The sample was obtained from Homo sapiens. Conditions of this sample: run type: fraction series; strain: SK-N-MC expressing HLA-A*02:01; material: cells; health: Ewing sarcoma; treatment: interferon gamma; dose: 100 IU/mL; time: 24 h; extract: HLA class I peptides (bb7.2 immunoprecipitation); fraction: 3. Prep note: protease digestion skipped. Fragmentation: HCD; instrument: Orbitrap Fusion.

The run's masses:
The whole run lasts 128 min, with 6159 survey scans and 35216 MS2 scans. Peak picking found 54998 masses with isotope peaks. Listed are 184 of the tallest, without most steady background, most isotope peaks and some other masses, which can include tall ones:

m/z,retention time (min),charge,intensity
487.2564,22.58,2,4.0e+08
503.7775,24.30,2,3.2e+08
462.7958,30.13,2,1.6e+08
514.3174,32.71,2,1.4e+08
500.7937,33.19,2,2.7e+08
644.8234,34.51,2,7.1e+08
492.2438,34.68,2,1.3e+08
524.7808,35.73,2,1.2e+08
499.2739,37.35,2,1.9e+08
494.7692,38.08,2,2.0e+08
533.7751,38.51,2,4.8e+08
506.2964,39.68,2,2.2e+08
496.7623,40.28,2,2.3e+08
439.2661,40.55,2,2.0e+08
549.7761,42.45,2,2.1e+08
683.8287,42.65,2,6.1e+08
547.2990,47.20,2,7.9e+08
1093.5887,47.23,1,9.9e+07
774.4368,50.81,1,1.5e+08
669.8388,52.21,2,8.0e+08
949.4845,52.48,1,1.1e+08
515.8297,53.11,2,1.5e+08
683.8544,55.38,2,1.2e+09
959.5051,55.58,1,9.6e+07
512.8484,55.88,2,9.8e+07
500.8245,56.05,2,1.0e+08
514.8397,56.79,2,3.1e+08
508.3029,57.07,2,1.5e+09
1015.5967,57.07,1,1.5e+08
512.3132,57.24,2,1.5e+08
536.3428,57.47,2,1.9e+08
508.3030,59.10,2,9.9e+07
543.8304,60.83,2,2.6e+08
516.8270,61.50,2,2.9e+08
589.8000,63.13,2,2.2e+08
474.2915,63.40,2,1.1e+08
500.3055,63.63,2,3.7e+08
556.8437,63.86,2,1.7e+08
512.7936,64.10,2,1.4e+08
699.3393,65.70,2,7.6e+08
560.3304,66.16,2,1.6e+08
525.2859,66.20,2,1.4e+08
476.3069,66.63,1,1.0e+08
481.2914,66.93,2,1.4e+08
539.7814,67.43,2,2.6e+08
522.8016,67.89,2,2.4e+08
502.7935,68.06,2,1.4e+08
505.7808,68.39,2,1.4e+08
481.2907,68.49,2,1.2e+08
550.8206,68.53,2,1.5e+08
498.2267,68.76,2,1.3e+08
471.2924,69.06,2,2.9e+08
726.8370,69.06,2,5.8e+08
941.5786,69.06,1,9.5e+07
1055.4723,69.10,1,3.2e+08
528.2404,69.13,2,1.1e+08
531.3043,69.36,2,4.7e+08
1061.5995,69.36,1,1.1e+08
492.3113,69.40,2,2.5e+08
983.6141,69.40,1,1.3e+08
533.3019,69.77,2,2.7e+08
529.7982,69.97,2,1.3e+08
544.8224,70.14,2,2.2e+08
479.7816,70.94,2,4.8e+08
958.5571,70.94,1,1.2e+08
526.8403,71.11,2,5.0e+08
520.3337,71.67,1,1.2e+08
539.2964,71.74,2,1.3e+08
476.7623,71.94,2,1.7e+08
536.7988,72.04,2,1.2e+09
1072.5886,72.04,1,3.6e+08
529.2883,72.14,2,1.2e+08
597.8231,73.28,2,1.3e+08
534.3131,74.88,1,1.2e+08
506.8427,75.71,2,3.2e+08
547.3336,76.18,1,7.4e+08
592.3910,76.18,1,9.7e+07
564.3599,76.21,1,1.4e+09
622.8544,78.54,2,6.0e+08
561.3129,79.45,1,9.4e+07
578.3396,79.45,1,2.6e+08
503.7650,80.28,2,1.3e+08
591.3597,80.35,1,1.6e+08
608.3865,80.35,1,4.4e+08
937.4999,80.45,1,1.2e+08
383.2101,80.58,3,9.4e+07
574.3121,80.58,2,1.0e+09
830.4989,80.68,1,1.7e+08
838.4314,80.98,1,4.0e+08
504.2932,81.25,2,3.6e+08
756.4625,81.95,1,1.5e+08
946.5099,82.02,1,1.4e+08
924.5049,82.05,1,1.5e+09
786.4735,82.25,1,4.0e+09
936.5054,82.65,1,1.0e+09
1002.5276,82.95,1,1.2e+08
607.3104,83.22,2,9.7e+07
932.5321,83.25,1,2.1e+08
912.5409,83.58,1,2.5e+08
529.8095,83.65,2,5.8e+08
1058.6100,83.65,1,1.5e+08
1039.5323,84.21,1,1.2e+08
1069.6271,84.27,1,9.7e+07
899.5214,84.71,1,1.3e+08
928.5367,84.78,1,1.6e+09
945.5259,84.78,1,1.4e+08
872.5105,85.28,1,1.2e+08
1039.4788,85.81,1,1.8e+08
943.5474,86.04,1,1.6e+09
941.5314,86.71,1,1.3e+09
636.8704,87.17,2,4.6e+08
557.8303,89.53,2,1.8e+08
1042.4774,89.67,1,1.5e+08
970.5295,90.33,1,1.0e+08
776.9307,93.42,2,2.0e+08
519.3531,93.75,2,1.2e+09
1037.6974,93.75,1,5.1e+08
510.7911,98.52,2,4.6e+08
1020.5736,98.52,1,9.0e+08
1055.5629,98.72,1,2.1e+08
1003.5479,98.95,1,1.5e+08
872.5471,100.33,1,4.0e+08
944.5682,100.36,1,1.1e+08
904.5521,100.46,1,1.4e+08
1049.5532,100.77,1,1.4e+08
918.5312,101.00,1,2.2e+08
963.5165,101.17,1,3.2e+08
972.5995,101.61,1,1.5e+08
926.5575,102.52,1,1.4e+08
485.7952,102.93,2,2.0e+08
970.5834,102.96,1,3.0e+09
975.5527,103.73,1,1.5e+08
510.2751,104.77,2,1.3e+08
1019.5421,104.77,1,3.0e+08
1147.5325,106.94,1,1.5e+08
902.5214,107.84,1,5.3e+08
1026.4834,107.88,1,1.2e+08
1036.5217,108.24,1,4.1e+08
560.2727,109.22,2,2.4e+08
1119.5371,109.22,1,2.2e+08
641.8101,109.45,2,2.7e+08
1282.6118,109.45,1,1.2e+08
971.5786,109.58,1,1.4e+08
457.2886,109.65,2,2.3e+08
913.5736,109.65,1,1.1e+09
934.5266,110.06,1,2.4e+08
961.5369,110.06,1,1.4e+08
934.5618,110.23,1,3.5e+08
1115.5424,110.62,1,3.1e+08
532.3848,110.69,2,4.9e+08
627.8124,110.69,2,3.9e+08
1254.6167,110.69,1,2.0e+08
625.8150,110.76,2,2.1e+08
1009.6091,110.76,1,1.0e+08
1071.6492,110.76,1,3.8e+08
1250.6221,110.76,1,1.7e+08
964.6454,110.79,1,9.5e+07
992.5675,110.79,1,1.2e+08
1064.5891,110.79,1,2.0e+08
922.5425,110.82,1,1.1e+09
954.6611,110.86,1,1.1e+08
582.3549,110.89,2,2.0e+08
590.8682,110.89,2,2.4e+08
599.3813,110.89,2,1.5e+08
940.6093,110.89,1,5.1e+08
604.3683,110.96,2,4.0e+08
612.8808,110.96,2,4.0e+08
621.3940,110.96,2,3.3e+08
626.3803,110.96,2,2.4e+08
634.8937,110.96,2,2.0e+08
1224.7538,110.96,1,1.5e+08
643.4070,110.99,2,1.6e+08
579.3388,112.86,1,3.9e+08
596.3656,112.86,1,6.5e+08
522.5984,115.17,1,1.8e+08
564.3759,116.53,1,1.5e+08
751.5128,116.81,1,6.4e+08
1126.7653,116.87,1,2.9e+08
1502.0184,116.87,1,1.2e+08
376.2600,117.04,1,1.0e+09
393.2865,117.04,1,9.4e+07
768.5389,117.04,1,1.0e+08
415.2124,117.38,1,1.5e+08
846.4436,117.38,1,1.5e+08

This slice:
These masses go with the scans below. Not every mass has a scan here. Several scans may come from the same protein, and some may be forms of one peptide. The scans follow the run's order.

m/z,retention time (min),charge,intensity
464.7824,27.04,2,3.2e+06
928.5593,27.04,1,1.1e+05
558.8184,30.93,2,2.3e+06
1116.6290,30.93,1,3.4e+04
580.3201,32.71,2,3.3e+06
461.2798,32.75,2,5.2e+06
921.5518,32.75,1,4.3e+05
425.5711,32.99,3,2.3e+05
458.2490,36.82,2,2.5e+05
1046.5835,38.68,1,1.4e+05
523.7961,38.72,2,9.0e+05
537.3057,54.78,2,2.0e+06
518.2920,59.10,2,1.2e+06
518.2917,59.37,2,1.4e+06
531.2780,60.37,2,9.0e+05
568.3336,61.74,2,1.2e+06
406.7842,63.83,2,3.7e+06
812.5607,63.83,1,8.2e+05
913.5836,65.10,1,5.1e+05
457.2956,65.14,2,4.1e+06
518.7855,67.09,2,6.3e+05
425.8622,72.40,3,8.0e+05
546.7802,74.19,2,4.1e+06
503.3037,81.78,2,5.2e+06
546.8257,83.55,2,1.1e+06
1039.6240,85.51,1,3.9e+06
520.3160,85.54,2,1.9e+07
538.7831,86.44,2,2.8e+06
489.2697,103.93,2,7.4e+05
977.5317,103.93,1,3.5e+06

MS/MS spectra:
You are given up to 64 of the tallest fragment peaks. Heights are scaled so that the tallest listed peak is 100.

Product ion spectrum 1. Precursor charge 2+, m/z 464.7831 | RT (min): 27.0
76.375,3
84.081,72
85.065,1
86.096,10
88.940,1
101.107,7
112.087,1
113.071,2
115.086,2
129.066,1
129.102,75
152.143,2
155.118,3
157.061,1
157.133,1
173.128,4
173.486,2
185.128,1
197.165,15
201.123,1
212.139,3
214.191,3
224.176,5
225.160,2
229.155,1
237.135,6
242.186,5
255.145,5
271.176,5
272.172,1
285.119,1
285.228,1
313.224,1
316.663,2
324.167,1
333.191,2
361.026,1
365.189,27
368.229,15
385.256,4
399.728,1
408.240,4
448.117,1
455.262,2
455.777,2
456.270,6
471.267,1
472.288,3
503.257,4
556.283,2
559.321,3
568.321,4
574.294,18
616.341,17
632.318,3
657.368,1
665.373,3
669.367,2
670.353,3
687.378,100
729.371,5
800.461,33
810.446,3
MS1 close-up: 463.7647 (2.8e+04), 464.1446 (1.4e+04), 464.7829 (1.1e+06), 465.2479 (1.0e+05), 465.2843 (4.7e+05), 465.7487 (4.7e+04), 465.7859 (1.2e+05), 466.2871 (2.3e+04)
Best match: KIAGSSPRL (confidence 0.99)
Protein: Condensin-2 complex subunit D3 (NCAPD3, P42695)
Peak assignments:
| m/z | ion |
|---|---|
| 84.081 | Imm-K-NH3 |
| 86.096 | Imm-L/I |
| 101.107 | a1 |
| 112.087 | Imm-R-NH3 |
| 129.066 | internal-AG |
| 157.133 | internal-IA-CO |
| 185.128 | internal-IA |
| 214.191 | a2 |
| 224.176 | b2-H2O |
| 225.160 | b2-NH3 |
| 242.186 | b2 |
| 271.176 | y2-NH3 |
| 285.228 | a3 |
| 313.224 | b3 |
| 368.229 | y3-NH3 |
| 385.256 | y3 |
| 455.262 | y4-NH3 |
| 455.777 | p-H2O++ |
| 456.270 | p-NH3++ |
| 472.288 | y4 |
| 559.321 | y5 |
| 616.341 | y6 |
| 669.367 | y7-H2O |
| 670.353 | y7-NH3 |
| 687.378 | y7 |
| 800.461 | y8 |

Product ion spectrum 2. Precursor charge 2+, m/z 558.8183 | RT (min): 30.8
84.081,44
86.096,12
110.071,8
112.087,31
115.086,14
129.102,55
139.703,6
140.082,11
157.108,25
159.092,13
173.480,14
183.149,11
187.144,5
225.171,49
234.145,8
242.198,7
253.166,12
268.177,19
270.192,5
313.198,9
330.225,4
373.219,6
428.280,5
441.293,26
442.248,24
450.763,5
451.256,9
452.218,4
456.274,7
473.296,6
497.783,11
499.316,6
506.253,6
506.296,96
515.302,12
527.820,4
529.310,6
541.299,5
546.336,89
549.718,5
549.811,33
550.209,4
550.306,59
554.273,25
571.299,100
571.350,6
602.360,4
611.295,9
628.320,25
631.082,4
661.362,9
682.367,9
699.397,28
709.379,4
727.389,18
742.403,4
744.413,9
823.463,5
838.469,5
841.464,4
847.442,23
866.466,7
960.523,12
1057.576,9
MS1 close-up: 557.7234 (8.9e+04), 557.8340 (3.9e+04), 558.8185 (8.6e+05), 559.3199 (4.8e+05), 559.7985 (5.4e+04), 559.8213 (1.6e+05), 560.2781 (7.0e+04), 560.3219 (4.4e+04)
Best match: RIWDGVRKS (confidence 0.99)
Protein: Nonsense-mediated mRNA decay factor SMG9 (SMG9, Q9H0W8)
Peak assignments:
| m/z | ion |
|---|---|
| 84.081 | Imm-K-NH3 |
| 86.096 | Imm-L/I |
| 112.087 | Imm-R-NH3 |
| 159.092 | Imm-W |
| 234.145 | y2 |
| 242.198 | a2 |
| 253.166 | b2-NH3 |
| 270.192 | b2 |
| 313.198 | internal-GVR |
| 373.219 | y3-NH3 |
| 428.280 | a3 |
| 441.293 | internal-GVRK |
| 442.248 | b7++ |
| 456.274 | b3 |
| 497.783 | b8-NH3++ |
| 506.296 | b8++ |
| 529.310 | y5-NH3 |
| 546.336 | y5 |
| 549.811 | p-H2O++ |
| 550.306 | p-NH3++ |
| 554.273 | b4-NH3 |
| 571.299 | b4 |
| 611.295 | b5-NH3 |
| 628.320 | b5 |
| 661.362 | y6 |
| 699.397 | a6 |
| 709.379 | b6-H2O |
| 727.389 | b6 |
| 847.442 | y7 |
| 866.466 | b7-NH3 |
| 960.523 | y8 |

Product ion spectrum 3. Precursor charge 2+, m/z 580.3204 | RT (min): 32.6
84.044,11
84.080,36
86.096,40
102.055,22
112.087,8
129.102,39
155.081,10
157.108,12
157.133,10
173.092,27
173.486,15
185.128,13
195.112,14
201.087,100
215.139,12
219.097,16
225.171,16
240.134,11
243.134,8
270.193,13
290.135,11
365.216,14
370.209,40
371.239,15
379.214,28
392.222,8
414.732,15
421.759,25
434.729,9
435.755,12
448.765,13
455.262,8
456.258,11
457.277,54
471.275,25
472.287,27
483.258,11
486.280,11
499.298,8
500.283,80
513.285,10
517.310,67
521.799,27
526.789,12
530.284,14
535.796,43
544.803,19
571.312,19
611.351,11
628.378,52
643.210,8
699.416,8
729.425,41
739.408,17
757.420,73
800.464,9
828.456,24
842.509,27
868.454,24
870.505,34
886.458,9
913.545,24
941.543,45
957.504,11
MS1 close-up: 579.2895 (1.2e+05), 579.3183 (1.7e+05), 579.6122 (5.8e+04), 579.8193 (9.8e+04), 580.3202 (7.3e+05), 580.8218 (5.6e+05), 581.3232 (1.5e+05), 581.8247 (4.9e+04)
Best match: RLTEKELAEA (confidence 0.99)
Protein: Periphilin-1 (PPHLN1, Q8NEY8)
Peak assignments:
| m/z | ion |
|---|---|
| 84.044 | Imm-E-H2O |
| 84.080 | Imm-K-NH3 |
| 86.096 | Imm-L/I |
| 102.055 | Imm-E |
| 112.087 | Imm-R-NH3 |
| 157.133 | internal-LA-CO |
| 185.128 | internal-LA |
| 201.087 | y2-H2O |
| 215.139 | internal-LT |
| 219.097 | y2 |
| 243.134 | internal-EL |
| 270.193 | b2 |
| 290.135 | y3 |
| 370.209 | b6-H2O++ |
| 371.239 | b3 |
| 379.214 | b6++ |
| 435.755 | b7++ |
| 471.275 | b8++ |
| 472.287 | a4 |
| 483.258 | b4-NH3 |
| 500.283 | b4 |
| 526.789 | b9-H2O++ |
| 535.796 | b9++ |
| 571.312 | p-H2O++ |
| 611.351 | b5-NH3 |
| 628.378 | b5 |
| 729.425 | a6 |
| 739.408 | b6-H2O |
| 757.420 | b6 |
| 842.509 | a7 |
| 870.505 | b7 |
| 913.545 | a8 |
| 941.543 | b8 |

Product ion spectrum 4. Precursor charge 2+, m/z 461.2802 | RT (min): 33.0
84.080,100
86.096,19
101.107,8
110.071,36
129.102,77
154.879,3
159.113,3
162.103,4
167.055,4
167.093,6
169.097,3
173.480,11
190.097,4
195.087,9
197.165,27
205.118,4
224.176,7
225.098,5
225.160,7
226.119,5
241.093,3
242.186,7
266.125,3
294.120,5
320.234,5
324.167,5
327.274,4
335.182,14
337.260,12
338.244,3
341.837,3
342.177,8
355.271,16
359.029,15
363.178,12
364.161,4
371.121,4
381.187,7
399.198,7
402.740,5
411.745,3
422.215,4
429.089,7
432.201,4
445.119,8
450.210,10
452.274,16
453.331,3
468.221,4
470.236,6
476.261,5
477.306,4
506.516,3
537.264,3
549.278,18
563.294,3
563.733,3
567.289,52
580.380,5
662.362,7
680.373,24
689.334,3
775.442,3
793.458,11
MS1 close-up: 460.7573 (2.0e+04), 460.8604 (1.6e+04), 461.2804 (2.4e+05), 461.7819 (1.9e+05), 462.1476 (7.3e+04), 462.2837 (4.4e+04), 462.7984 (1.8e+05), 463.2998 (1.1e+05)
Best match: KLLPAGHSV (confidence 0.99)
Protein: Neugrin (NGRN, Q9NPE2)
Peak assignments:
| m/z | ion |
|---|---|
| 84.080 | Imm-K-NH3 |
| 86.096 | Imm-L/I |
| 101.107 | a1 |
| 110.071 | Imm-H |
| 167.093 | internal-GH-CO |
| 169.097 | internal-PA |
| 195.087 | internal-GH |
| 205.118 | y2 |
| 224.176 | b2-H2O |
| 225.098 | internal-HS |
| 225.160 | b2-NH3 |
| 226.119 | internal-PAG |
| 242.186 | b2 |
| 266.125 | internal-AGH |
| 324.167 | y3-H2O |
| 327.274 | a3 |
| 337.260 | b3-H2O |
| 338.244 | b3-NH3 |
| 342.177 | y3 |
| 355.271 | b3 |
| 363.178 | internal-PAGH |
| 381.187 | y4-H2O |
| 399.198 | y4 |
| 402.740 | b8++ |
| 450.210 | internal-PAGHS |
| 452.274 | p-H2O++ |
| 470.236 | y5 |
| 549.278 | y6-H2O |
| 567.289 | y6 |
| 580.380 | b6 |
| 662.362 | y7-H2O |
| 680.373 | y7 |
| 775.442 | y8-H2O |
| 793.458 | y8 |

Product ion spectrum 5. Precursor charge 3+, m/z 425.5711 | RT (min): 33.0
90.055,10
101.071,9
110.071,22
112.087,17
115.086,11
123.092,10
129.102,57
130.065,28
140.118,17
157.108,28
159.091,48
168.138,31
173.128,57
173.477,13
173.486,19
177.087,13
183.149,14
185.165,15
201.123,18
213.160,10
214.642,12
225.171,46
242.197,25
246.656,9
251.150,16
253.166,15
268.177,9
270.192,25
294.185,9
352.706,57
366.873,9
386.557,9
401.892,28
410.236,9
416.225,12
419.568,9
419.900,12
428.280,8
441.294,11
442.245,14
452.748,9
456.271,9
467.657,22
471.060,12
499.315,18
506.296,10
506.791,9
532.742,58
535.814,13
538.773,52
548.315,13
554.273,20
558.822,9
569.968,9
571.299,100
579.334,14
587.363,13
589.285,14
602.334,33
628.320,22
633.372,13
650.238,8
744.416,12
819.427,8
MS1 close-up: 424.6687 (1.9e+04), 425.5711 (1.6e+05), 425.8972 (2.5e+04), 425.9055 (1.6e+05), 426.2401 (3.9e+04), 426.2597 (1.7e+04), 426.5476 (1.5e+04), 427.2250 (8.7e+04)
Relative to scan 2, the neutral mass is about 158.07 Da heavier. Shared peaks include scan 2's b2, b3, b4, b5, b7++ and b8++. Moved by the same mass: that scan's y6 to 819.427 (y8 here).
Best match: RIWDGVRKSSA (confidence 0.99)
Protein: Nonsense-mediated mRNA decay factor SMG9 (SMG9, Q9H0W8)
Peak assignments:
| m/z | ion |
|---|---|
| 90.055 | y1 |
| 112.087 | Imm-R-NH3 |
| 159.091 | Imm-W |
| 177.087 | y2 |
| 242.197 | a2 |
| 253.166 | b2-NH3 |
| 270.192 | b2 |
| 352.706 | y7++ |
| 419.568 | p-H2O+++ |
| 419.900 | p-H2O+++ M+1 |
| 428.280 | a3 |
| 441.294 | internal-GVRK |
| 442.245 | b7++ |
| 456.271 | b3 |
| 506.296 | b8++ |
| 548.315 | y5 |
| 554.273 | b4-NH3 |
| 571.299 | b4 |
| 628.320 | b5 |
| 819.427 | y8 |

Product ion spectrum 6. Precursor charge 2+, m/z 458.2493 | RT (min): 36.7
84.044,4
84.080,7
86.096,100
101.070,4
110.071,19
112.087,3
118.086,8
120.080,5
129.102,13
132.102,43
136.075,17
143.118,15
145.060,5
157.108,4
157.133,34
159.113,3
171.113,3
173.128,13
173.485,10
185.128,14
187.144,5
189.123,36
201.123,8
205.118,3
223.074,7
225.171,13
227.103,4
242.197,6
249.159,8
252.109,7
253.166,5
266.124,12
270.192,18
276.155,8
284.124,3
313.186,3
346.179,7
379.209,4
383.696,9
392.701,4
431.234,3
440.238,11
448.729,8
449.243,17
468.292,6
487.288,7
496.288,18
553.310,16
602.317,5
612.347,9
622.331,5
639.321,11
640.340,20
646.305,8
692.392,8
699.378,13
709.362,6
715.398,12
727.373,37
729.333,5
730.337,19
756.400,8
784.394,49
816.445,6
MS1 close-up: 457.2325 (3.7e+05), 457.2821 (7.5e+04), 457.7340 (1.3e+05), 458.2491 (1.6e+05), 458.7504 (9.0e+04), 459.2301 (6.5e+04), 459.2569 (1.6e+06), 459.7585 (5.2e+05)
Best match: RLPEGSSGL (confidence 0.99)
Protein: Taperin (TPRN, Q4KMQ1)
Peak assignments:
| m/z | ion |
|---|---|
| 84.044 | Imm-E-H2O |
| 86.096 | Imm-L/I |
| 112.087 | Imm-R-NH3 |
| 132.102 | y1 |
| 145.060 | internal-GS |
| 171.113 | y2-H2O |
| 189.123 | y2 |
| 227.103 | internal-PE |
| 242.197 | a2 |
| 253.166 | b2-NH3 |
| 270.192 | b2 |
| 276.155 | y3 |
| 284.124 | internal-PEG |
| 383.696 | b8-H2O++ |
| 392.701 | b8++ |
| 449.243 | p-H2O++ |
| 468.292 | a4 |
| 496.288 | b4 |
| 553.310 | b5 |
| 612.347 | a6 |
| 622.331 | b6-H2O |
| 640.340 | b6 |
| 646.305 | y7 |
| 699.378 | a7 |
| 709.362 | b7-H2O |
| 727.373 | b7 |
| 756.400 | a8 |
| 784.394 | b8 |

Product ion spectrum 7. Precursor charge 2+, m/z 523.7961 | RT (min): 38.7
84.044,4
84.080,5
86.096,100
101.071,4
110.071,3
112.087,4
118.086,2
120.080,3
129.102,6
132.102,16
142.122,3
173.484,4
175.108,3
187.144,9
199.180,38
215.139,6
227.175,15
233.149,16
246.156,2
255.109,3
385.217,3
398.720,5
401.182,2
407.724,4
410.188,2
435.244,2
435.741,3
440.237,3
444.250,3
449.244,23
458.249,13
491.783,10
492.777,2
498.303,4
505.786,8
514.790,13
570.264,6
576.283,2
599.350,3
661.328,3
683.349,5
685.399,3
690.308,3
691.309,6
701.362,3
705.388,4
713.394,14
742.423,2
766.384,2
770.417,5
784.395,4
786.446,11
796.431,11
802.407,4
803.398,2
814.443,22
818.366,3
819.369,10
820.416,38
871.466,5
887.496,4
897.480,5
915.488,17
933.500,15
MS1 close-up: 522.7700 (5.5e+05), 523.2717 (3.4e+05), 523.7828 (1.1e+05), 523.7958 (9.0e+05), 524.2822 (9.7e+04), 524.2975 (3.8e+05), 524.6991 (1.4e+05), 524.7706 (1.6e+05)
Best match: IIDRTNTTL (confidence 0.99)
Protein: Serine/threonine-protein kinase Nek2 (NEK2, P51955)
Peak assignments:
| m/z | ion |
|---|---|
| 86.096 | Imm-L/I |
| 112.087 | Imm-R-NH3 |
| 132.102 | y1 |
| 199.180 | a2 |
| 215.139 | y2-H2O |
| 227.175 | b2 |
| 233.149 | y2 |
| 385.217 | internal-IDR |
| 398.720 | b7-H2O++ |
| 407.724 | b7++ |
| 449.244 | b8-H2O++ |
| 458.249 | b8++ |
| 498.303 | b4 |
| 514.790 | p-H2O++ |
| 599.350 | b5 |
| 685.399 | a6 |
| 705.388 | y6 |
| 713.394 | b6 |
| 786.446 | a7 |
| 796.431 | b7-H2O |
| 802.407 | y7-H2O |
| 814.443 | b7 |
| 820.416 | y7 |
| 887.496 | a8 |
| 897.480 | b8-H2O |
| 915.488 | b8 |
| 933.500 | y8 |

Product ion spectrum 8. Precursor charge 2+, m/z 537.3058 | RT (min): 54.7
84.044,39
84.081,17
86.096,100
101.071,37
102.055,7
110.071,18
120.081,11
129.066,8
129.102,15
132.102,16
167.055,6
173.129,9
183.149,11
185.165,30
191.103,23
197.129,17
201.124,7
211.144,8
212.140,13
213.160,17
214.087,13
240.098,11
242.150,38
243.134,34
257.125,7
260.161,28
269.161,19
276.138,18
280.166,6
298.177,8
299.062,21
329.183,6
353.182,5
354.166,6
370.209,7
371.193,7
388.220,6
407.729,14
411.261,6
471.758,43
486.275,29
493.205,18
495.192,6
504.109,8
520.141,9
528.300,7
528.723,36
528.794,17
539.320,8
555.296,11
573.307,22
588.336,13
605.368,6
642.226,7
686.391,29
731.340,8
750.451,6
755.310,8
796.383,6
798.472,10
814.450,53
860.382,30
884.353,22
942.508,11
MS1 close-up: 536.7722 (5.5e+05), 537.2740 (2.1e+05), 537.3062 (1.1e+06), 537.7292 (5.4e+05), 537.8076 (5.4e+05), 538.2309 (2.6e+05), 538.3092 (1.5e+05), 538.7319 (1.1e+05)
Best match: KM(+15.99)PISLQQI (confidence 0.99)
Protein: Protein polybromo-1 (PBRM1, Q86U86)
Peak assignments:
| m/z | ion |
|---|---|
| 84.044 | Imm-Q-NH3 |
| 84.081 | Imm-K-NH3 |
| 86.096 | Imm-L/I |
| 101.071 | Imm-Q |
| 132.102 | y1 |
| 173.129 | internal-IS-CO |
| 183.149 | internal-PI-CO |
| 201.124 | internal-IS |
| 211.144 | internal-PI |
| 212.140 | b2-CH4SO |
| 242.150 | y2-H2O |
| 243.134 | y2-NH3 |
| 257.125 | internal-QQ |
| 260.161 | y2 |
| 276.138 | b2 |
| 280.166 | internal-PIS-H2O |
| 298.177 | internal-PIS |
| 329.183 | internal-SLQ |
| 370.209 | y3-H2O |
| 371.193 | y3-NH3 |
| 388.220 | y3 |
| 407.729 | b7++ |
| 411.261 | internal-PISL |
| 471.758 | b8++ |
| 486.275 | b4 |
| 528.300 | p-H2O++ |
| 528.794 | p-NH3++ |
| 539.320 | internal-PISLQ |
| 555.296 | b5-H2O |
| 573.307 | b5 |
| 588.336 | y5 |
| 686.391 | b6 |
| 750.451 | b7-CH4SO |
| 798.472 | y7 |
| 814.450 | b7 |
| 942.508 | b8 |

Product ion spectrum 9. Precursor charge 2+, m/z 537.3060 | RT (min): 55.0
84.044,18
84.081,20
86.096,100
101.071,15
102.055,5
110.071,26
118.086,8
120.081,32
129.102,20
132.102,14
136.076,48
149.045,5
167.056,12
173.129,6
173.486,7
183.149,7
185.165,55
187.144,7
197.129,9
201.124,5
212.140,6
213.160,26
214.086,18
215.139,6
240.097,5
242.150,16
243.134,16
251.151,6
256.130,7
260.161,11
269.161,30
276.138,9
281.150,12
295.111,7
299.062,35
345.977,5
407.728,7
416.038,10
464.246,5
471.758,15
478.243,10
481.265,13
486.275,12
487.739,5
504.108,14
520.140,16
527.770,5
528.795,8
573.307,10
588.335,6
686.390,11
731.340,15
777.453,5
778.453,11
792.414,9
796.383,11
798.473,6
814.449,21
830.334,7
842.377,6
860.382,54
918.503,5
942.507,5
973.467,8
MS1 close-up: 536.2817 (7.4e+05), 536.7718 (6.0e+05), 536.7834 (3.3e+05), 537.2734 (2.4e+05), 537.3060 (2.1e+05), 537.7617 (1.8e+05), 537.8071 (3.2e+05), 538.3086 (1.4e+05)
The same precursor as scan 8 and at about the same time. The peaks in common include scan 8's b7, b7++, b8, b8++, y1, y2, y5 and y7.
Best match: KM(+15.99)PISLQQI (confidence 0.99)
Protein: Protein polybromo-1 (PBRM1, Q86U86)
Peak assignments:
| m/z | ion |
|---|---|
| 84.044 | Imm-Q-NH3 |
| 84.081 | Imm-K-NH3 |
| 86.096 | Imm-L/I |
| 101.071 | Imm-Q |
| 132.102 | y1 |
| 212.140 | b2-CH4SO |
| 242.150 | y2-H2O |
| 243.134 | y2-NH3 |
| 260.161 | y2 |
| 276.138 | b2 |
| 407.728 | b7++ |
| 471.758 | b8++ |
| 486.275 | b4 |
| 528.795 | p-NH3++ |
| 573.307 | b5 |
| 588.335 | y5 |
| 686.390 | b6 |
| 798.473 | y7 |
| 814.449 | b7 |
| 942.507 | b8 |

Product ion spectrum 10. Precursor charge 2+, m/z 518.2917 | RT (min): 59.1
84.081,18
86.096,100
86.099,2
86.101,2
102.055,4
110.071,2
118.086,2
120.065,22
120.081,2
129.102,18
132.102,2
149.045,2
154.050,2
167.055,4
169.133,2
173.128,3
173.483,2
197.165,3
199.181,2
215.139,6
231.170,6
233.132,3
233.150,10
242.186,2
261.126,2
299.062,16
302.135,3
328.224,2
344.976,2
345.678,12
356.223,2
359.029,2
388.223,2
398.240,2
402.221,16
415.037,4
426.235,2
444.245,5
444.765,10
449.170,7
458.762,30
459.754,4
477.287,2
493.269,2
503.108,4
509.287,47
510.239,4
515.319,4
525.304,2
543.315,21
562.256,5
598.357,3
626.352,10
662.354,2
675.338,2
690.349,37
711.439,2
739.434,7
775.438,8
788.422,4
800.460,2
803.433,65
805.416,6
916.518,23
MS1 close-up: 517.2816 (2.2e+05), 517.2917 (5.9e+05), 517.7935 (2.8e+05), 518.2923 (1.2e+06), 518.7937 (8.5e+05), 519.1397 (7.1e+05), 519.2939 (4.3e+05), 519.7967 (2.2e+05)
Best match: KLSDVM(+15.99)ILT (confidence 0.99)
Protein: Sodium channel protein type 8 subunit alpha (SCN8A, Q9UQD0) (or a close relative)
Peak assignments:
| m/z | ion |
|---|---|
| 84.081 | Imm-K-NH3 |
| 86.096 | Imm-L/I |
| 102.055 | y1-H2O |
| 120.065 | y1 |
| 215.139 | y2-H2O |
| 233.132 | internal-M(+15.99)I-CO |
| 233.150 | y2 |
| 242.186 | b2 |
| 261.126 | internal-M(+15.99)I |
| 302.135 | internal-SDV |
| 328.224 | y3-H2O |
| 345.678 | b6++ |
| 402.221 | b7++ |
| 426.235 | b4-H2O |
| 444.245 | b4 |
| 449.170 | internal-SDVM(+15.99) |
| 458.762 | b8++ |
| 493.269 | y4 |
| 509.287 | p-H2O++ |
| 515.319 | a5 |
| 525.304 | b5-H2O |
| 543.315 | b5 |
| 626.352 | b6-CH4SO |
| 662.354 | a6 |
| 690.349 | b6 |
| 739.434 | b7-CH4SO |
| 775.438 | a7 |
| 803.433 | b7 |
| 916.518 | b8 |

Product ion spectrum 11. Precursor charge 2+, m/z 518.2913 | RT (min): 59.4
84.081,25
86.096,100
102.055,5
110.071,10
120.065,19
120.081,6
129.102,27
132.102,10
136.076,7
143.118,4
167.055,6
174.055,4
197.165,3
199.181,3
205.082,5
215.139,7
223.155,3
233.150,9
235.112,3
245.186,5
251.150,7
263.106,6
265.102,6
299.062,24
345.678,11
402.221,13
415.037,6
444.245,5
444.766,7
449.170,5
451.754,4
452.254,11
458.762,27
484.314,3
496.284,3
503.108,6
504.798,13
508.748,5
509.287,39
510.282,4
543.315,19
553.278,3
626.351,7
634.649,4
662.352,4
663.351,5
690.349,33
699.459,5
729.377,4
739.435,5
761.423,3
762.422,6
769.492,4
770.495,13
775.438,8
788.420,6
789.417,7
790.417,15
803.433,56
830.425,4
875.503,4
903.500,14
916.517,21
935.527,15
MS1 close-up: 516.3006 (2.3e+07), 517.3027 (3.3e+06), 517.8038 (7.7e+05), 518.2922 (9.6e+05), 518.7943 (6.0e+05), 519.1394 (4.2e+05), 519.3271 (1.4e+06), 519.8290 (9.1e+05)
The same precursor as scan 10 and at about the same time. Shared peaks include scan 10's b6, b6++, b7, b7++, b8, b8++, y1 and y2.
Best match: KLSDVM(+15.99)ILT (confidence 0.98)
Protein: Sodium channel protein type 8 subunit alpha (SCN8A, Q9UQD0) (or a close relative)
Peak assignments:
| m/z | ion |
|---|---|
| 84.081 | Imm-K-NH3 |
| 86.096 | Imm-L/I |
| 102.055 | y1-H2O |
| 120.065 | y1 |
| 215.139 | y2-H2O |
| 233.150 | y2 |
| 345.678 | b6++ |
| 402.221 | b7++ |
| 444.245 | b4 |
| 449.170 | internal-SDVM(+15.99) |
| 458.762 | b8++ |
| 509.287 | p-H2O++ |
| 543.315 | b5 |
| 626.351 | b6-CH4SO |
| 662.352 | a6 |
| 690.349 | b6 |
| 739.435 | b7-CH4SO |
| 775.438 | a7 |
| 803.433 | b7 |
| 916.517 | b8 |

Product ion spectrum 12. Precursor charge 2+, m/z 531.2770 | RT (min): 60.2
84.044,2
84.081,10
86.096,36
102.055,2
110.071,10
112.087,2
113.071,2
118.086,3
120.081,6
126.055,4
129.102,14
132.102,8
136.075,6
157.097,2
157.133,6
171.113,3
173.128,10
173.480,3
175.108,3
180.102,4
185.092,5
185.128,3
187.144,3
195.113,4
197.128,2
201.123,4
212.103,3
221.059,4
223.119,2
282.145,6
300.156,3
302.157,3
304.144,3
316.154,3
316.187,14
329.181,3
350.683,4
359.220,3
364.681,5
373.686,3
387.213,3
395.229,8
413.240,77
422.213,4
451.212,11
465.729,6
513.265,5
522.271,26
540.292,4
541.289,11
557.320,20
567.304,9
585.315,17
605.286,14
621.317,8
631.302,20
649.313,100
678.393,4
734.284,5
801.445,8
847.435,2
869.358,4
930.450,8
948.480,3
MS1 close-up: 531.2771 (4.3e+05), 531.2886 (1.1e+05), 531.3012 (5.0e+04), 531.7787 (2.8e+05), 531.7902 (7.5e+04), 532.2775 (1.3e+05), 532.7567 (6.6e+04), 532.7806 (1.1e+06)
Best match: RM(+15.99)FPTPPSL (confidence 0.99)
Protein: Mediator of RNA polymerase II transcription subunit 13-like (MED13L, Q71F56)
Peak assignments:
| m/z | ion |
|---|---|
| 86.096 | Imm-L/I |
| 112.087 | Imm-R-NH3 |
| 120.081 | Imm-F |
| 132.102 | y1 |
| 157.097 | internal-PS-CO |
| 185.092 | internal-PS |
| 195.113 | internal-PP |
| 201.123 | y2-H2O |
| 282.145 | internal-PPS |
| 304.144 | b2 |
| 316.154 | b5-H2O++ |
| 316.187 | y3 |
| 364.681 | b6-H2O++ |
| 373.686 | b6++ |
| 387.213 | b3-CH4SO |
| 395.229 | y4-H2O |
| 413.240 | y4 |
| 422.213 | b7++ |
| 451.212 | b3 |
| 465.729 | b8++ |
| 522.271 | p-H2O++ |
| 585.315 | b5-CH4SO |
| 621.317 | a5 |
| 631.302 | b5-H2O |
| 649.313 | b5 |
| 930.450 | b8 |

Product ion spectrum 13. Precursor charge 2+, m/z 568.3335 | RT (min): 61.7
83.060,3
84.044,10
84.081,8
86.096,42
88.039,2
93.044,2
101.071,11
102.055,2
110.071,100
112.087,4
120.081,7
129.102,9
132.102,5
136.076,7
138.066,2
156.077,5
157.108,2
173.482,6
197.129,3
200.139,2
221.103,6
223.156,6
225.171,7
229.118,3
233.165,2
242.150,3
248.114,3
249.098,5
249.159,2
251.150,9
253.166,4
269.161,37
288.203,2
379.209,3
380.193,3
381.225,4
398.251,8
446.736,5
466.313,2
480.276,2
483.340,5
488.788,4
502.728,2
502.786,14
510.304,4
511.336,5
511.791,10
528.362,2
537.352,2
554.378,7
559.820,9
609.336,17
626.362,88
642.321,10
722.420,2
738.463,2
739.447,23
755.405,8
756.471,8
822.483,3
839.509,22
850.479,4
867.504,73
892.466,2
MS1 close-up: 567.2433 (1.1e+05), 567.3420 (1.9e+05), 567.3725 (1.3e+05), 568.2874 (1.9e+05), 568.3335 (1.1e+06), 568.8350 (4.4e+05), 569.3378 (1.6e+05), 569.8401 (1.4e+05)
Best match: RLQIDIQHL (confidence 0.99)
Protein: tRNA:m(4)X modification enzyme TRM13 homolog (TRMT13, Q9NUP7)
Peak assignments:
| m/z | ion |
|---|---|
| 84.044 | Imm-Q-NH3 |
| 86.096 | Imm-L/I |
| 88.039 | Imm-D |
| 101.071 | Imm-Q |
| 110.071 | Imm-H |
| 112.087 | Imm-R-NH3 |
| 132.102 | y1 |
| 229.118 | internal-ID |
| 242.150 | internal-LQ |
| 251.150 | y2-H2O |
| 253.166 | b2-NH3 |
| 269.161 | y2 |
| 379.209 | y3-H2O |
| 380.193 | y3-NH3 |
| 381.225 | b3-NH3 |
| 398.251 | b3 |
| 483.340 | a4 |
| 502.786 | b8++ |
| 510.304 | y4 |
| 511.336 | b4 |
| 559.820 | p-NH3++ |
| 609.336 | b5-NH3 |
| 626.362 | b5 |
| 722.420 | b6-NH3 |
| 739.447 | b6 |
| 839.509 | a7 |
| 850.479 | b7-NH3 |
| 867.504 | b7 |

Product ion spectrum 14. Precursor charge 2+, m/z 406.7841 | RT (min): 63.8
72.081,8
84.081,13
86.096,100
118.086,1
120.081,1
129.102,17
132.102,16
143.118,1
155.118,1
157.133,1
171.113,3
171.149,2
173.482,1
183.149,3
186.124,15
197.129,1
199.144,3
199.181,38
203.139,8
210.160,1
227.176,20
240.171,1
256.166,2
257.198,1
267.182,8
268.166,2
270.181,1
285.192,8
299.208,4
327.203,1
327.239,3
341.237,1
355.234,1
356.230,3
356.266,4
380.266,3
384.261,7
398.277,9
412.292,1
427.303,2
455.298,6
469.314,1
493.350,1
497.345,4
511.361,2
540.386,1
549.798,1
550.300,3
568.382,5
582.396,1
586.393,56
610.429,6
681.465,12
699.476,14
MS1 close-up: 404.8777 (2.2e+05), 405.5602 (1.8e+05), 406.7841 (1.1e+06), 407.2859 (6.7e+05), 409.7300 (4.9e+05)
Best match: LLGKVVAL (confidence 0.98)
Protein: Telomere length regulation protein TEL2 homolog (TELO2, Q9Y4R8)
Peak assignments:
| m/z | ion |
|---|---|
| 72.081 | Imm-V |
| 84.081 | Imm-K-NH3 |
| 86.096 | Imm-L/I |
| 132.102 | y1 |
| 143.118 | internal-LG-CO |
| 171.113 | internal-LG |
| 171.149 | internal-VV-CO |
| 186.124 | internal-GK |
| 199.144 | internal-VV |
| 199.181 | a2 |
| 203.139 | y2 |
| 227.176 | b2 |
| 270.181 | internal-VVA |
| 285.192 | internal-GKV |
| 299.208 | internal-LGK |
| 327.239 | internal-KVV |
| 341.237 | b7++ |
| 384.261 | internal-GKVV |
| 398.277 | internal-LGKV |
| 412.292 | b4 |
| 493.350 | b5-H2O |
| 511.361 | b5 |
| 586.393 | y6 |
| 610.429 | b6 |
| 681.465 | b7 |
| 699.476 | y7 |

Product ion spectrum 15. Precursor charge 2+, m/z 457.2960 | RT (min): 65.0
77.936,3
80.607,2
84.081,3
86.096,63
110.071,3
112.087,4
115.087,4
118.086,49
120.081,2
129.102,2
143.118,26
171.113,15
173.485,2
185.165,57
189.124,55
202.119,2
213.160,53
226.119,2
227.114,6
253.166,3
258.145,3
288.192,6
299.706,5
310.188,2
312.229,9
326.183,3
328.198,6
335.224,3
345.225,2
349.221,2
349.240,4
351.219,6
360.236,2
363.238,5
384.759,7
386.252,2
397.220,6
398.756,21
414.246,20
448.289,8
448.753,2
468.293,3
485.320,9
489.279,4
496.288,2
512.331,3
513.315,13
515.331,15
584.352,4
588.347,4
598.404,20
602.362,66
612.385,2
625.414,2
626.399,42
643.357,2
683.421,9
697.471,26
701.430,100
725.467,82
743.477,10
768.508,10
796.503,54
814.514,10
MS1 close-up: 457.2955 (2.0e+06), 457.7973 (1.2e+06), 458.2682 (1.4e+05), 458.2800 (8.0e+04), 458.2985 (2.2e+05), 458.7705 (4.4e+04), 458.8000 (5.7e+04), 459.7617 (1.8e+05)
Best match: GLSRVLVAV (confidence 0.95)
Protein: Interleukin-11 receptor subunit alpha (IL11RA, Q14626)
Peak assignments:
| m/z | ion |
|---|---|
| 86.096 | Imm-L/I |
| 112.087 | Imm-R-NH3 |
| 118.086 | y1 |
| 143.118 | a2 |
| 171.113 | b2 |
| 185.165 | internal-VL-CO |
| 189.124 | y2 |
| 213.160 | internal-VL |
| 258.145 | b3 |
| 288.192 | y3 |
| 312.229 | internal-VLV |
| 363.238 | b7++ |
| 386.252 | a4 |
| 397.220 | b4-NH3 |
| 398.756 | b8++ |
| 414.246 | b4 |
| 448.289 | p-H2O++ |
| 485.320 | a5 |
| 496.288 | b5-NH3 |
| 513.315 | b5 |
| 598.404 | a6 |
| 626.399 | b6 |
| 697.471 | a7 |
| 725.467 | b7 |
| 743.477 | y7 |
| 768.508 | a8 |
| 796.503 | b8 |

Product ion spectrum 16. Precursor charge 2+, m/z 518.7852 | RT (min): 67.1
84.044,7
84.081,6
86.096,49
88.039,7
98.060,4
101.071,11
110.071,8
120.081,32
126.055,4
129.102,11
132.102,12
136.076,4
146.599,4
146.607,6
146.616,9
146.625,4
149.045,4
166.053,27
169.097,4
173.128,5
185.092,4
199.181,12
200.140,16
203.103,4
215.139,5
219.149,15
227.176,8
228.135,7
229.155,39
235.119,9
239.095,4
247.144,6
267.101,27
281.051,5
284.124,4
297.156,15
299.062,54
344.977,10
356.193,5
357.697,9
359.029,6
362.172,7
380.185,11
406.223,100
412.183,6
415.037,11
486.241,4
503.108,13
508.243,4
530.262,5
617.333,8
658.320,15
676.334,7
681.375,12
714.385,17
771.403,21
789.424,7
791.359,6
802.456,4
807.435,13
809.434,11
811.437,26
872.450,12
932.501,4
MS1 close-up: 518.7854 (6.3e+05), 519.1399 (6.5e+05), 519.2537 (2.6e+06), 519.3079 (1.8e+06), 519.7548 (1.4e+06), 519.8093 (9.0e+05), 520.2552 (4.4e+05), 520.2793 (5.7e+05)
Best match: NLQPHIVCI (confidence 0.95)
Protein: Protein polybromo-1 (PBRM1, Q86U86)
Peak assignments:
| m/z | ion |
|---|---|
| 84.044 | Imm-Q-NH3 |
| 86.096 | Imm-L/I |
| 101.071 | Imm-Q |
| 110.071 | Imm-H |
| 132.102 | y1 |
| 200.140 | a2 |
| 228.135 | b2 |
| 356.193 | b3 |
| 681.375 | y6 |
| 802.456 | b7 |
| 809.434 | y7 |
Probably mixed in: FVDPAQITM(+15.99)/2 at m/z 519.25, with y1 166.053, b2 247.144, y2 267.101, b3 362.172, y3 380.185, y4 508.243, b5 530.262, b6 658.320, y6 676.334, b7 771.403, y7 791.359, b8 872.450

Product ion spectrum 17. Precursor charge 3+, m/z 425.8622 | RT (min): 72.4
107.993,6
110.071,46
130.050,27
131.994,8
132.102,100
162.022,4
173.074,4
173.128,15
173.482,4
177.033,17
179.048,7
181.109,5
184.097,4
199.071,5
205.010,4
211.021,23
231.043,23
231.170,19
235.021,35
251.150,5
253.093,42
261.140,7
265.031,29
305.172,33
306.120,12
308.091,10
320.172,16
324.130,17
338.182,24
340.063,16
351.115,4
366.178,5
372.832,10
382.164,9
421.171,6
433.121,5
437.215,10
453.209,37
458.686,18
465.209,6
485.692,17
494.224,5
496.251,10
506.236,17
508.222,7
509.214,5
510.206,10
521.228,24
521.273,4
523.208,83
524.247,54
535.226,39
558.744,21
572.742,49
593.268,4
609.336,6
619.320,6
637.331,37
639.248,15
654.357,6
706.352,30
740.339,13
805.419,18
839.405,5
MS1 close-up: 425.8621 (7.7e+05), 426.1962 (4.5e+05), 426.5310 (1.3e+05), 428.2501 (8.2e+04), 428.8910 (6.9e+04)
Best match: no confident match

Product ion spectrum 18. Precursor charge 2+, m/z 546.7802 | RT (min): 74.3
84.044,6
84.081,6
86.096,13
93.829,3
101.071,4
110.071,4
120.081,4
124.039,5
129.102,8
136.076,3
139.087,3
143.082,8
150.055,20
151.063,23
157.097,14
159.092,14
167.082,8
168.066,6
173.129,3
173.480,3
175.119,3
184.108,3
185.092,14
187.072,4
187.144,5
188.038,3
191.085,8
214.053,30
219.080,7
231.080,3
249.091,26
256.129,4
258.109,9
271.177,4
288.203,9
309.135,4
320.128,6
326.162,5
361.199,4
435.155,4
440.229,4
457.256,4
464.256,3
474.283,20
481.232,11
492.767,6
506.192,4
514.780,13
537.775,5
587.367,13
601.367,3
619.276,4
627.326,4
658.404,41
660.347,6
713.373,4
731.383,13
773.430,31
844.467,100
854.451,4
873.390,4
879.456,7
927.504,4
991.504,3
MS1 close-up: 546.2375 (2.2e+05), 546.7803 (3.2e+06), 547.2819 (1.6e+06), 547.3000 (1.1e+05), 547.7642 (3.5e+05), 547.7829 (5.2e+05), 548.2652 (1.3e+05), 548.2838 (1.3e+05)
Best match: TM(+15.99)ADALWRL (confidence 0.99)
Protein: Protein polybromo-1 (PBRM1, Q86U86)
Peak assignments:
| m/z | ion |
|---|---|
| 86.096 | Imm-L/I |
| 159.092 | Imm-W |
| 185.092 | b2-CH4SO |
| 187.072 | internal-AD |
| 191.085 | internal-M(+15.99)A-CO |
| 219.080 | internal-M(+15.99)A |
| 231.080 | b2-H2O |
| 249.091 | b2 |
| 256.129 | b3-CH4SO |
| 258.109 | internal-ADA |
| 271.177 | y2-NH3 |
| 288.203 | y2 |
| 320.128 | b3 |
| 435.155 | b4 |
| 457.256 | y3-NH3 |
| 474.283 | y3 |
| 481.232 | b8++ |
| 506.192 | b5 |
| 514.780 | p-CH4SO++ |
| 537.775 | p-H2O++ |
| 587.367 | y4 |
| 619.276 | b6 |
| 658.404 | y5 |
| 773.430 | y6 |
| 844.467 | y7 |
| 927.504 | y8-CH4SO |
| 991.504 | y8 |

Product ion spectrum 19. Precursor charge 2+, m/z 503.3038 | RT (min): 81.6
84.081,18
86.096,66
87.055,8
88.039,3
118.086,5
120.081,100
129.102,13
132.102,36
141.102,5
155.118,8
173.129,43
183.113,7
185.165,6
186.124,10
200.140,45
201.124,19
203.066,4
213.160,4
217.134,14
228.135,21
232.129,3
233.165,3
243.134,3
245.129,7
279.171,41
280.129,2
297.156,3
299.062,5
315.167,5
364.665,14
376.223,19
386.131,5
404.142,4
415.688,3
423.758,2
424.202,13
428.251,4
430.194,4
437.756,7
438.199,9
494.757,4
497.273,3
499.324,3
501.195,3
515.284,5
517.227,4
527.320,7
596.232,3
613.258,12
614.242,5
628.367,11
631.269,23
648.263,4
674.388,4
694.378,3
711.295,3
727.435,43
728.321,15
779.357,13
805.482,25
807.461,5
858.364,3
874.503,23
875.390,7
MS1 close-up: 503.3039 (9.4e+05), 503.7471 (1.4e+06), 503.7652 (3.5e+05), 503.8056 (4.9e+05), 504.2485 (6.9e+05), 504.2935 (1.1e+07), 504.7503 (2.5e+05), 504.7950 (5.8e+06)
Best match: SLGKELVFL (confidence 0.99)
Protein: BLOC-3 complex member HPS4 (HPS4, Q9NQG7)
Peak assignments:
| m/z | ion |
|---|---|
| 84.081 | Imm-K-NH3 |
| 86.096 | Imm-L/I |
| 120.081 | Imm-F |
| 132.102 | y1 |
| 173.129 | a2 |
| 183.113 | b2-H2O |
| 185.165 | internal-LV-CO |
| 186.124 | internal-GK |
| 201.124 | b2 |
| 213.160 | internal-LV |
| 243.134 | internal-EL |
| 279.171 | y2 |
| 297.156 | internal-GKE-H2O |
| 315.167 | internal-GKE |
| 428.251 | internal-LGKE |
| 437.756 | b8++ |
| 497.273 | b5-H2O |
| 515.284 | b5 |
| 628.367 | b6 |
| 727.435 | b7 |
| 805.482 | y7 |
| 874.503 | b8 |

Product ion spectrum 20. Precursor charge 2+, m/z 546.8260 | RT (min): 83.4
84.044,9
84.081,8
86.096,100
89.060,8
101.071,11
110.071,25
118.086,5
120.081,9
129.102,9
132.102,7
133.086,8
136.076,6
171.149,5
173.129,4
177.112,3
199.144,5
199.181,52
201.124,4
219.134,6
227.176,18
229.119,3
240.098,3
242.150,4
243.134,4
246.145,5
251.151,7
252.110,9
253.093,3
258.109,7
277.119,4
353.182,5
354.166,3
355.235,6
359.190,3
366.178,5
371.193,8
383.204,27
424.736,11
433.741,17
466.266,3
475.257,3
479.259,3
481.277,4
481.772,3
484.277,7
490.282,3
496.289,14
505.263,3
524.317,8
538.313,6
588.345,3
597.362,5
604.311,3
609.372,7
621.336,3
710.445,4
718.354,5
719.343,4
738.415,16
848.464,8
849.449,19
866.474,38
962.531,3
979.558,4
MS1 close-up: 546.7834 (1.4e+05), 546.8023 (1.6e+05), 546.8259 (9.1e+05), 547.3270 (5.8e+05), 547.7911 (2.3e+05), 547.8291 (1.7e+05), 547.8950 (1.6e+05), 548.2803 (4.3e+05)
Best match: LIQELIHNL (confidence 0.99)
Protein: Protein polybromo-1 (PBRM1, Q86U86)
Peak assignments:
| m/z | ion |
|---|---|
| 84.044 | Imm-E-H2O |
| 86.096 | Imm-L/I |
| 101.071 | Imm-Q |
| 110.071 | Imm-H |
| 132.102 | y1 |
| 199.181 | a2 |
| 227.176 | b2 |
| 229.119 | y2-NH3 |
| 240.098 | internal-QE-H2O |
| 242.150 | internal-IQ |
| 243.134 | internal-EL |
| 246.145 | y2 |
| 251.151 | internal-IH |
| 252.110 | internal-HN |
| 258.109 | internal-QE |
| 353.182 | internal-IQE-H2O |
| 355.235 | b3 |
| 366.178 | y3-NH3 |
| 371.193 | internal-IQE |
| 383.204 | y3 |
| 424.736 | y7-H2O++ |
| 433.741 | y7++ |
| 466.266 | b4-H2O |
| 479.259 | y4-NH3 |
| 481.277 | b8++ |
| 481.772 | y8-NH3++ |
| 484.277 | b4 |
| 490.282 | y8++ |
| 496.289 | y4 |
| 538.313 | p-NH3++ |
| 597.362 | b5 |
| 609.372 | y5 |
| 710.445 | b6 |
| 738.415 | y6 |
| 848.464 | y7-H2O |
| 849.449 | y7-NH3 |
| 866.474 | y7 |
| 962.531 | y8-NH3 |
| 979.558 | y8 |

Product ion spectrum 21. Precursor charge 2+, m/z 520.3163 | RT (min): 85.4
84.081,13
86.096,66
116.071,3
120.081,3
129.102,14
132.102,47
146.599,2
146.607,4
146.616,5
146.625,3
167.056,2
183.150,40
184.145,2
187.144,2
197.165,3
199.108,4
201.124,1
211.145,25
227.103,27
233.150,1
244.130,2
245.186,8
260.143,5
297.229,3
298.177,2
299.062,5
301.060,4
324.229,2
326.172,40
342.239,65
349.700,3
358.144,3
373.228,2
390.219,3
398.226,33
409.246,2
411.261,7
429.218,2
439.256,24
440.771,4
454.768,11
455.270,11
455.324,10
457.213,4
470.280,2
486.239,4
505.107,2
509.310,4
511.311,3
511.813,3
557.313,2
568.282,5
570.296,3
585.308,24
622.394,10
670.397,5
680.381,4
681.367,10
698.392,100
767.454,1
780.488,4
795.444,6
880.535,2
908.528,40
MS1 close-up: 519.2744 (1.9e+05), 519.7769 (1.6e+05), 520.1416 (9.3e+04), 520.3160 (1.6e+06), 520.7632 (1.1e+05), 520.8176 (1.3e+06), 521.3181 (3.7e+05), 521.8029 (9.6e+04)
Best match: KMPEVIPIL (confidence 0.99)
Protein: Synaptosomal-associated protein 47 (SNAP47, Q5SQN1)
Peak assignments:
| m/z | ion |
|---|---|
| 84.081 | Imm-K-NH3 |
| 86.096 | Imm-L/I |
| 132.102 | y1 |
| 183.150 | internal-IP-CO |
| 199.108 | internal-PE-CO |
| 211.145 | internal-IP |
| 227.103 | internal-PE |
| 245.186 | y2 |
| 260.143 | b2 |
| 324.229 | y3-H2O |
| 326.172 | internal-PEV |
| 342.239 | y3 |
| 349.700 | b6++ |
| 358.144 | internal-MPE |
| 398.226 | b7++ |
| 439.256 | internal-PEVI |
| 454.768 | b8++ |
| 455.270 | b8++ M+1 |
| 455.324 | y4 |
| 457.213 | internal-MPEV |
| 486.239 | b4 |
| 511.311 | p-H2O++ |
| 511.813 | p-H2O++ M+1 |
| 557.313 | a5 |
| 568.282 | b5-NH3 |
| 585.308 | b5 |
| 670.397 | a6 |
| 680.381 | b6-H2O |
| 681.367 | b6-NH3 |
| 698.392 | b6 |
| 767.454 | a7 |
| 780.488 | y7 |
| 795.444 | b7 |
| 880.535 | a8 |
| 908.528 | b8 |

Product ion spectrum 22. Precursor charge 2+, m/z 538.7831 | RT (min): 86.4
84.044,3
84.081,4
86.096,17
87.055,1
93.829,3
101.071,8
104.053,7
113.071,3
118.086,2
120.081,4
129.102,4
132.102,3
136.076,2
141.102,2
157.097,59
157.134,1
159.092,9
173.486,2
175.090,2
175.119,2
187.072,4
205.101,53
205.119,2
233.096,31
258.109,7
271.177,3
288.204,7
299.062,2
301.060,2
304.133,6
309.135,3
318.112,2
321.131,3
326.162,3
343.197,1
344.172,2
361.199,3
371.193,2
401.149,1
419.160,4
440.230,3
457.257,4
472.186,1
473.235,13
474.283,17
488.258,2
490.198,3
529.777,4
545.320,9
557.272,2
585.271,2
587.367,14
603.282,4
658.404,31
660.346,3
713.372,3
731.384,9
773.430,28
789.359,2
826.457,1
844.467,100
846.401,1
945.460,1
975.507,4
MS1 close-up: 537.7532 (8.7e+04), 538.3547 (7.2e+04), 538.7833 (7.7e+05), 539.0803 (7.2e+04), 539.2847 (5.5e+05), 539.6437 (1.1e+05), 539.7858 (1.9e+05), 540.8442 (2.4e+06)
Against scan 18, this peptide measures about 15.99 Da lighter. Recurring here: that scan's y2, y3, y4, y5, y6 and y7. Shifted by that mass: scan 18's b2 to 233.096, b3 to 304.133, b4 to 419.160, b5 to 490.198, b6 to 603.282.
Best match: TMADALWRL (confidence 0.99)
Protein: Protein polybromo-1 (PBRM1, Q86U86)
Peak assignments:
| m/z | ion |
|---|---|
| 86.096 | Imm-L/I |
| 104.053 | Imm-M |
| 132.102 | y1 |
| 159.092 | Imm-W |
| 187.072 | internal-AD |
| 205.101 | a2 |
| 233.096 | b2 |
| 258.109 | internal-ADA |
| 271.177 | y2-NH3 |
| 288.204 | y2 |
| 304.133 | b3 |
| 318.112 | internal-MAD |
| 371.193 | internal-ADAL |
| 401.149 | b4-H2O |
| 419.160 | b4 |
| 457.257 | y3-NH3 |
| 472.186 | b5-H2O |
| 473.235 | b8++ |
| 474.283 | y3 |
| 488.258 | y8++ |
| 490.198 | b5 |
| 529.777 | p-H2O++ |
| 585.271 | b6-H2O |
| 587.367 | y4 |
| 603.282 | b6 |
| 658.404 | y5 |
| 773.430 | y6 |
| 789.359 | b7 |
| 826.457 | y7-H2O |
| 844.467 | y7 |
| 945.460 | b8 |
| 975.507 | y8 |

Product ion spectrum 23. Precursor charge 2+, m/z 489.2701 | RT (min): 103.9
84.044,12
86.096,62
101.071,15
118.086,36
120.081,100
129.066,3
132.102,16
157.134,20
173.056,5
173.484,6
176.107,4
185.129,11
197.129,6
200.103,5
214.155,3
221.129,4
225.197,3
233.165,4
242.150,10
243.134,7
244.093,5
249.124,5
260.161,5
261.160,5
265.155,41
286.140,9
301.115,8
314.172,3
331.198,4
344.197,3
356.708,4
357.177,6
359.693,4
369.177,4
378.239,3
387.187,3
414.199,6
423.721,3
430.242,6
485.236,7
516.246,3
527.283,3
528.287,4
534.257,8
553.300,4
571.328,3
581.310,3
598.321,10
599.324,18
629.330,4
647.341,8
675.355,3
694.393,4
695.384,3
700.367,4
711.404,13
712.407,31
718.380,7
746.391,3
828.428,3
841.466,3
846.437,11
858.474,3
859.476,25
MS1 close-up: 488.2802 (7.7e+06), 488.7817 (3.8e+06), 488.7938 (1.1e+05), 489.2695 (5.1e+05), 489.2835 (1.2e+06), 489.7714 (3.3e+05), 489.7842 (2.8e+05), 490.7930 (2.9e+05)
Best match: FTLGDIAQL (confidence 0.99)
Protein: Condensin-2 complex subunit D3 (NCAPD3, P42695)
Peak assignments:
| m/z | ion |
|---|---|
| 84.044 | Imm-Q-NH3 |
| 86.096 | Imm-L/I |
| 101.071 | Imm-Q |
| 120.081 | Imm-F |
| 132.102 | y1 |
| 157.134 | internal-IA-CO |
| 173.056 | internal-GD |
| 185.129 | internal-IA |
| 200.103 | internal-AQ |
| 221.129 | a2 |
| 242.150 | y2-H2O |
| 243.134 | y2-NH3 |
| 249.124 | b2 |
| 260.161 | y2 |
| 286.140 | internal-LGD |
| 314.172 | y3-NH3 |
| 331.198 | y3 |
| 344.197 | b3-H2O |
| 357.177 | internal-GDIA |
| 387.187 | internal-TLGD |
| 516.246 | b5-H2O |
| 534.257 | b5 |
| 598.321 | y6-H2O |
| 629.330 | b6-H2O |
| 647.341 | b6 |
| 700.367 | b7-H2O |
| 711.404 | y7-H2O |
| 718.380 | b7 |
| 828.428 | b8-H2O |
| 846.437 | b8 |

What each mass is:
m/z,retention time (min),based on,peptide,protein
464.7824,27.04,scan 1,KIAGSSPRL,NCAPD3
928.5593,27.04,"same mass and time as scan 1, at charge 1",KIAGSSPRL,NCAPD3
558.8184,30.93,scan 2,RIWDGVRKS,SMG9
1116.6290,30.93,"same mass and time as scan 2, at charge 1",RIWDGVRKS,SMG9
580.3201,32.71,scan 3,RLTEKELAEA,PPHLN1
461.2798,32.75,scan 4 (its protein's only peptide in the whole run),KLLPAGHSV,NGRN (rests on one peptide)
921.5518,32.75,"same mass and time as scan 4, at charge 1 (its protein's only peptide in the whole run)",KLLPAGHSV,NGRN (rests on one peptide)
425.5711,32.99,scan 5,RIWDGVRKSSA,SMG9
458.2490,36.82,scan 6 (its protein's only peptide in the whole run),RLPEGSSGL,TPRN (rests on one peptide)
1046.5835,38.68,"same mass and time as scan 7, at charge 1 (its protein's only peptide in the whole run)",IIDRTNTTL,NEK2 (rests on one peptide)
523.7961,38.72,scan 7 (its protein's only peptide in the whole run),IIDRTNTTL,NEK2 (rests on one peptide)
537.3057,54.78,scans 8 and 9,KM(+15.99)PISLQQI,PBRM1
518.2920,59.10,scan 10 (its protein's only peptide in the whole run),KLSDVM(+15.99)ILT,SCN8A (or a close relative) (rests on one peptide)
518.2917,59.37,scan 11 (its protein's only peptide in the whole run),KLSDVM(+15.99)ILT,SCN8A (or a close relative) (rests on one peptide)
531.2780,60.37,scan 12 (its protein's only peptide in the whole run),RM(+15.99)FPTPPSL,MED13L (rests on one peptide)
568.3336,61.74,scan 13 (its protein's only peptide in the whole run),RLQIDIQHL,TRMT13 (rests on one peptide)
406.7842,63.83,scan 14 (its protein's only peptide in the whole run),LLGKVVAL,TELO2 (rests on one peptide)
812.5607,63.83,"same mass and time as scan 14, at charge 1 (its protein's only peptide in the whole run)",LLGKVVAL,TELO2 (rests on one peptide)
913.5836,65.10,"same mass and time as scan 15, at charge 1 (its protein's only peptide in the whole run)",GLSRVLVAV,IL11RA (rests on one peptide)
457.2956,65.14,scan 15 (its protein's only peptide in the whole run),GLSRVLVAV,IL11RA (rests on one peptide)
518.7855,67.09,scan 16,NLQPHIVCI,PBRM1
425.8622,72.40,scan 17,unknown,-
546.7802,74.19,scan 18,TM(+15.99)ADALWRL,PBRM1
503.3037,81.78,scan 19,SLGKELVFL,HPS4
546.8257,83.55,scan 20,LIQELIHNL,PBRM1
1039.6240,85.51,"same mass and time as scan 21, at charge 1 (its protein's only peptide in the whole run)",KMPEVIPIL,SNAP47 (rests on one peptide)
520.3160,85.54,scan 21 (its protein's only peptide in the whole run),KMPEVIPIL,SNAP47 (rests on one peptide)
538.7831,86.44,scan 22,TMADALWRL,PBRM1
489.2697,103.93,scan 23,FTLGDIAQL,NCAPD3
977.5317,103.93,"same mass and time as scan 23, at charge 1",FTLGDIAQL,NCAPD3

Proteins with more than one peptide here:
- Scans 1 and 23: 2 peptides of Condensin-2 complex subunit D3 (NCAPD3, P42695). These scans cover residues 724-732 and 858-866 of its 1498 residues.
- Scans 2 and 5: 2 peptides of Nonsense-mediated mRNA decay factor SMG9 (SMG9, Q9H0W8). These scans cover residues 501-511 of its 520 residues.
- Scans 8, 9, 16, 18, 20 and 22: 4 peptides of Protein polybromo-1 (PBRM1, Q86U86). These scans cover residues 425-433, 777-785, 972-980 and 1661-1669 of its 1689 residues.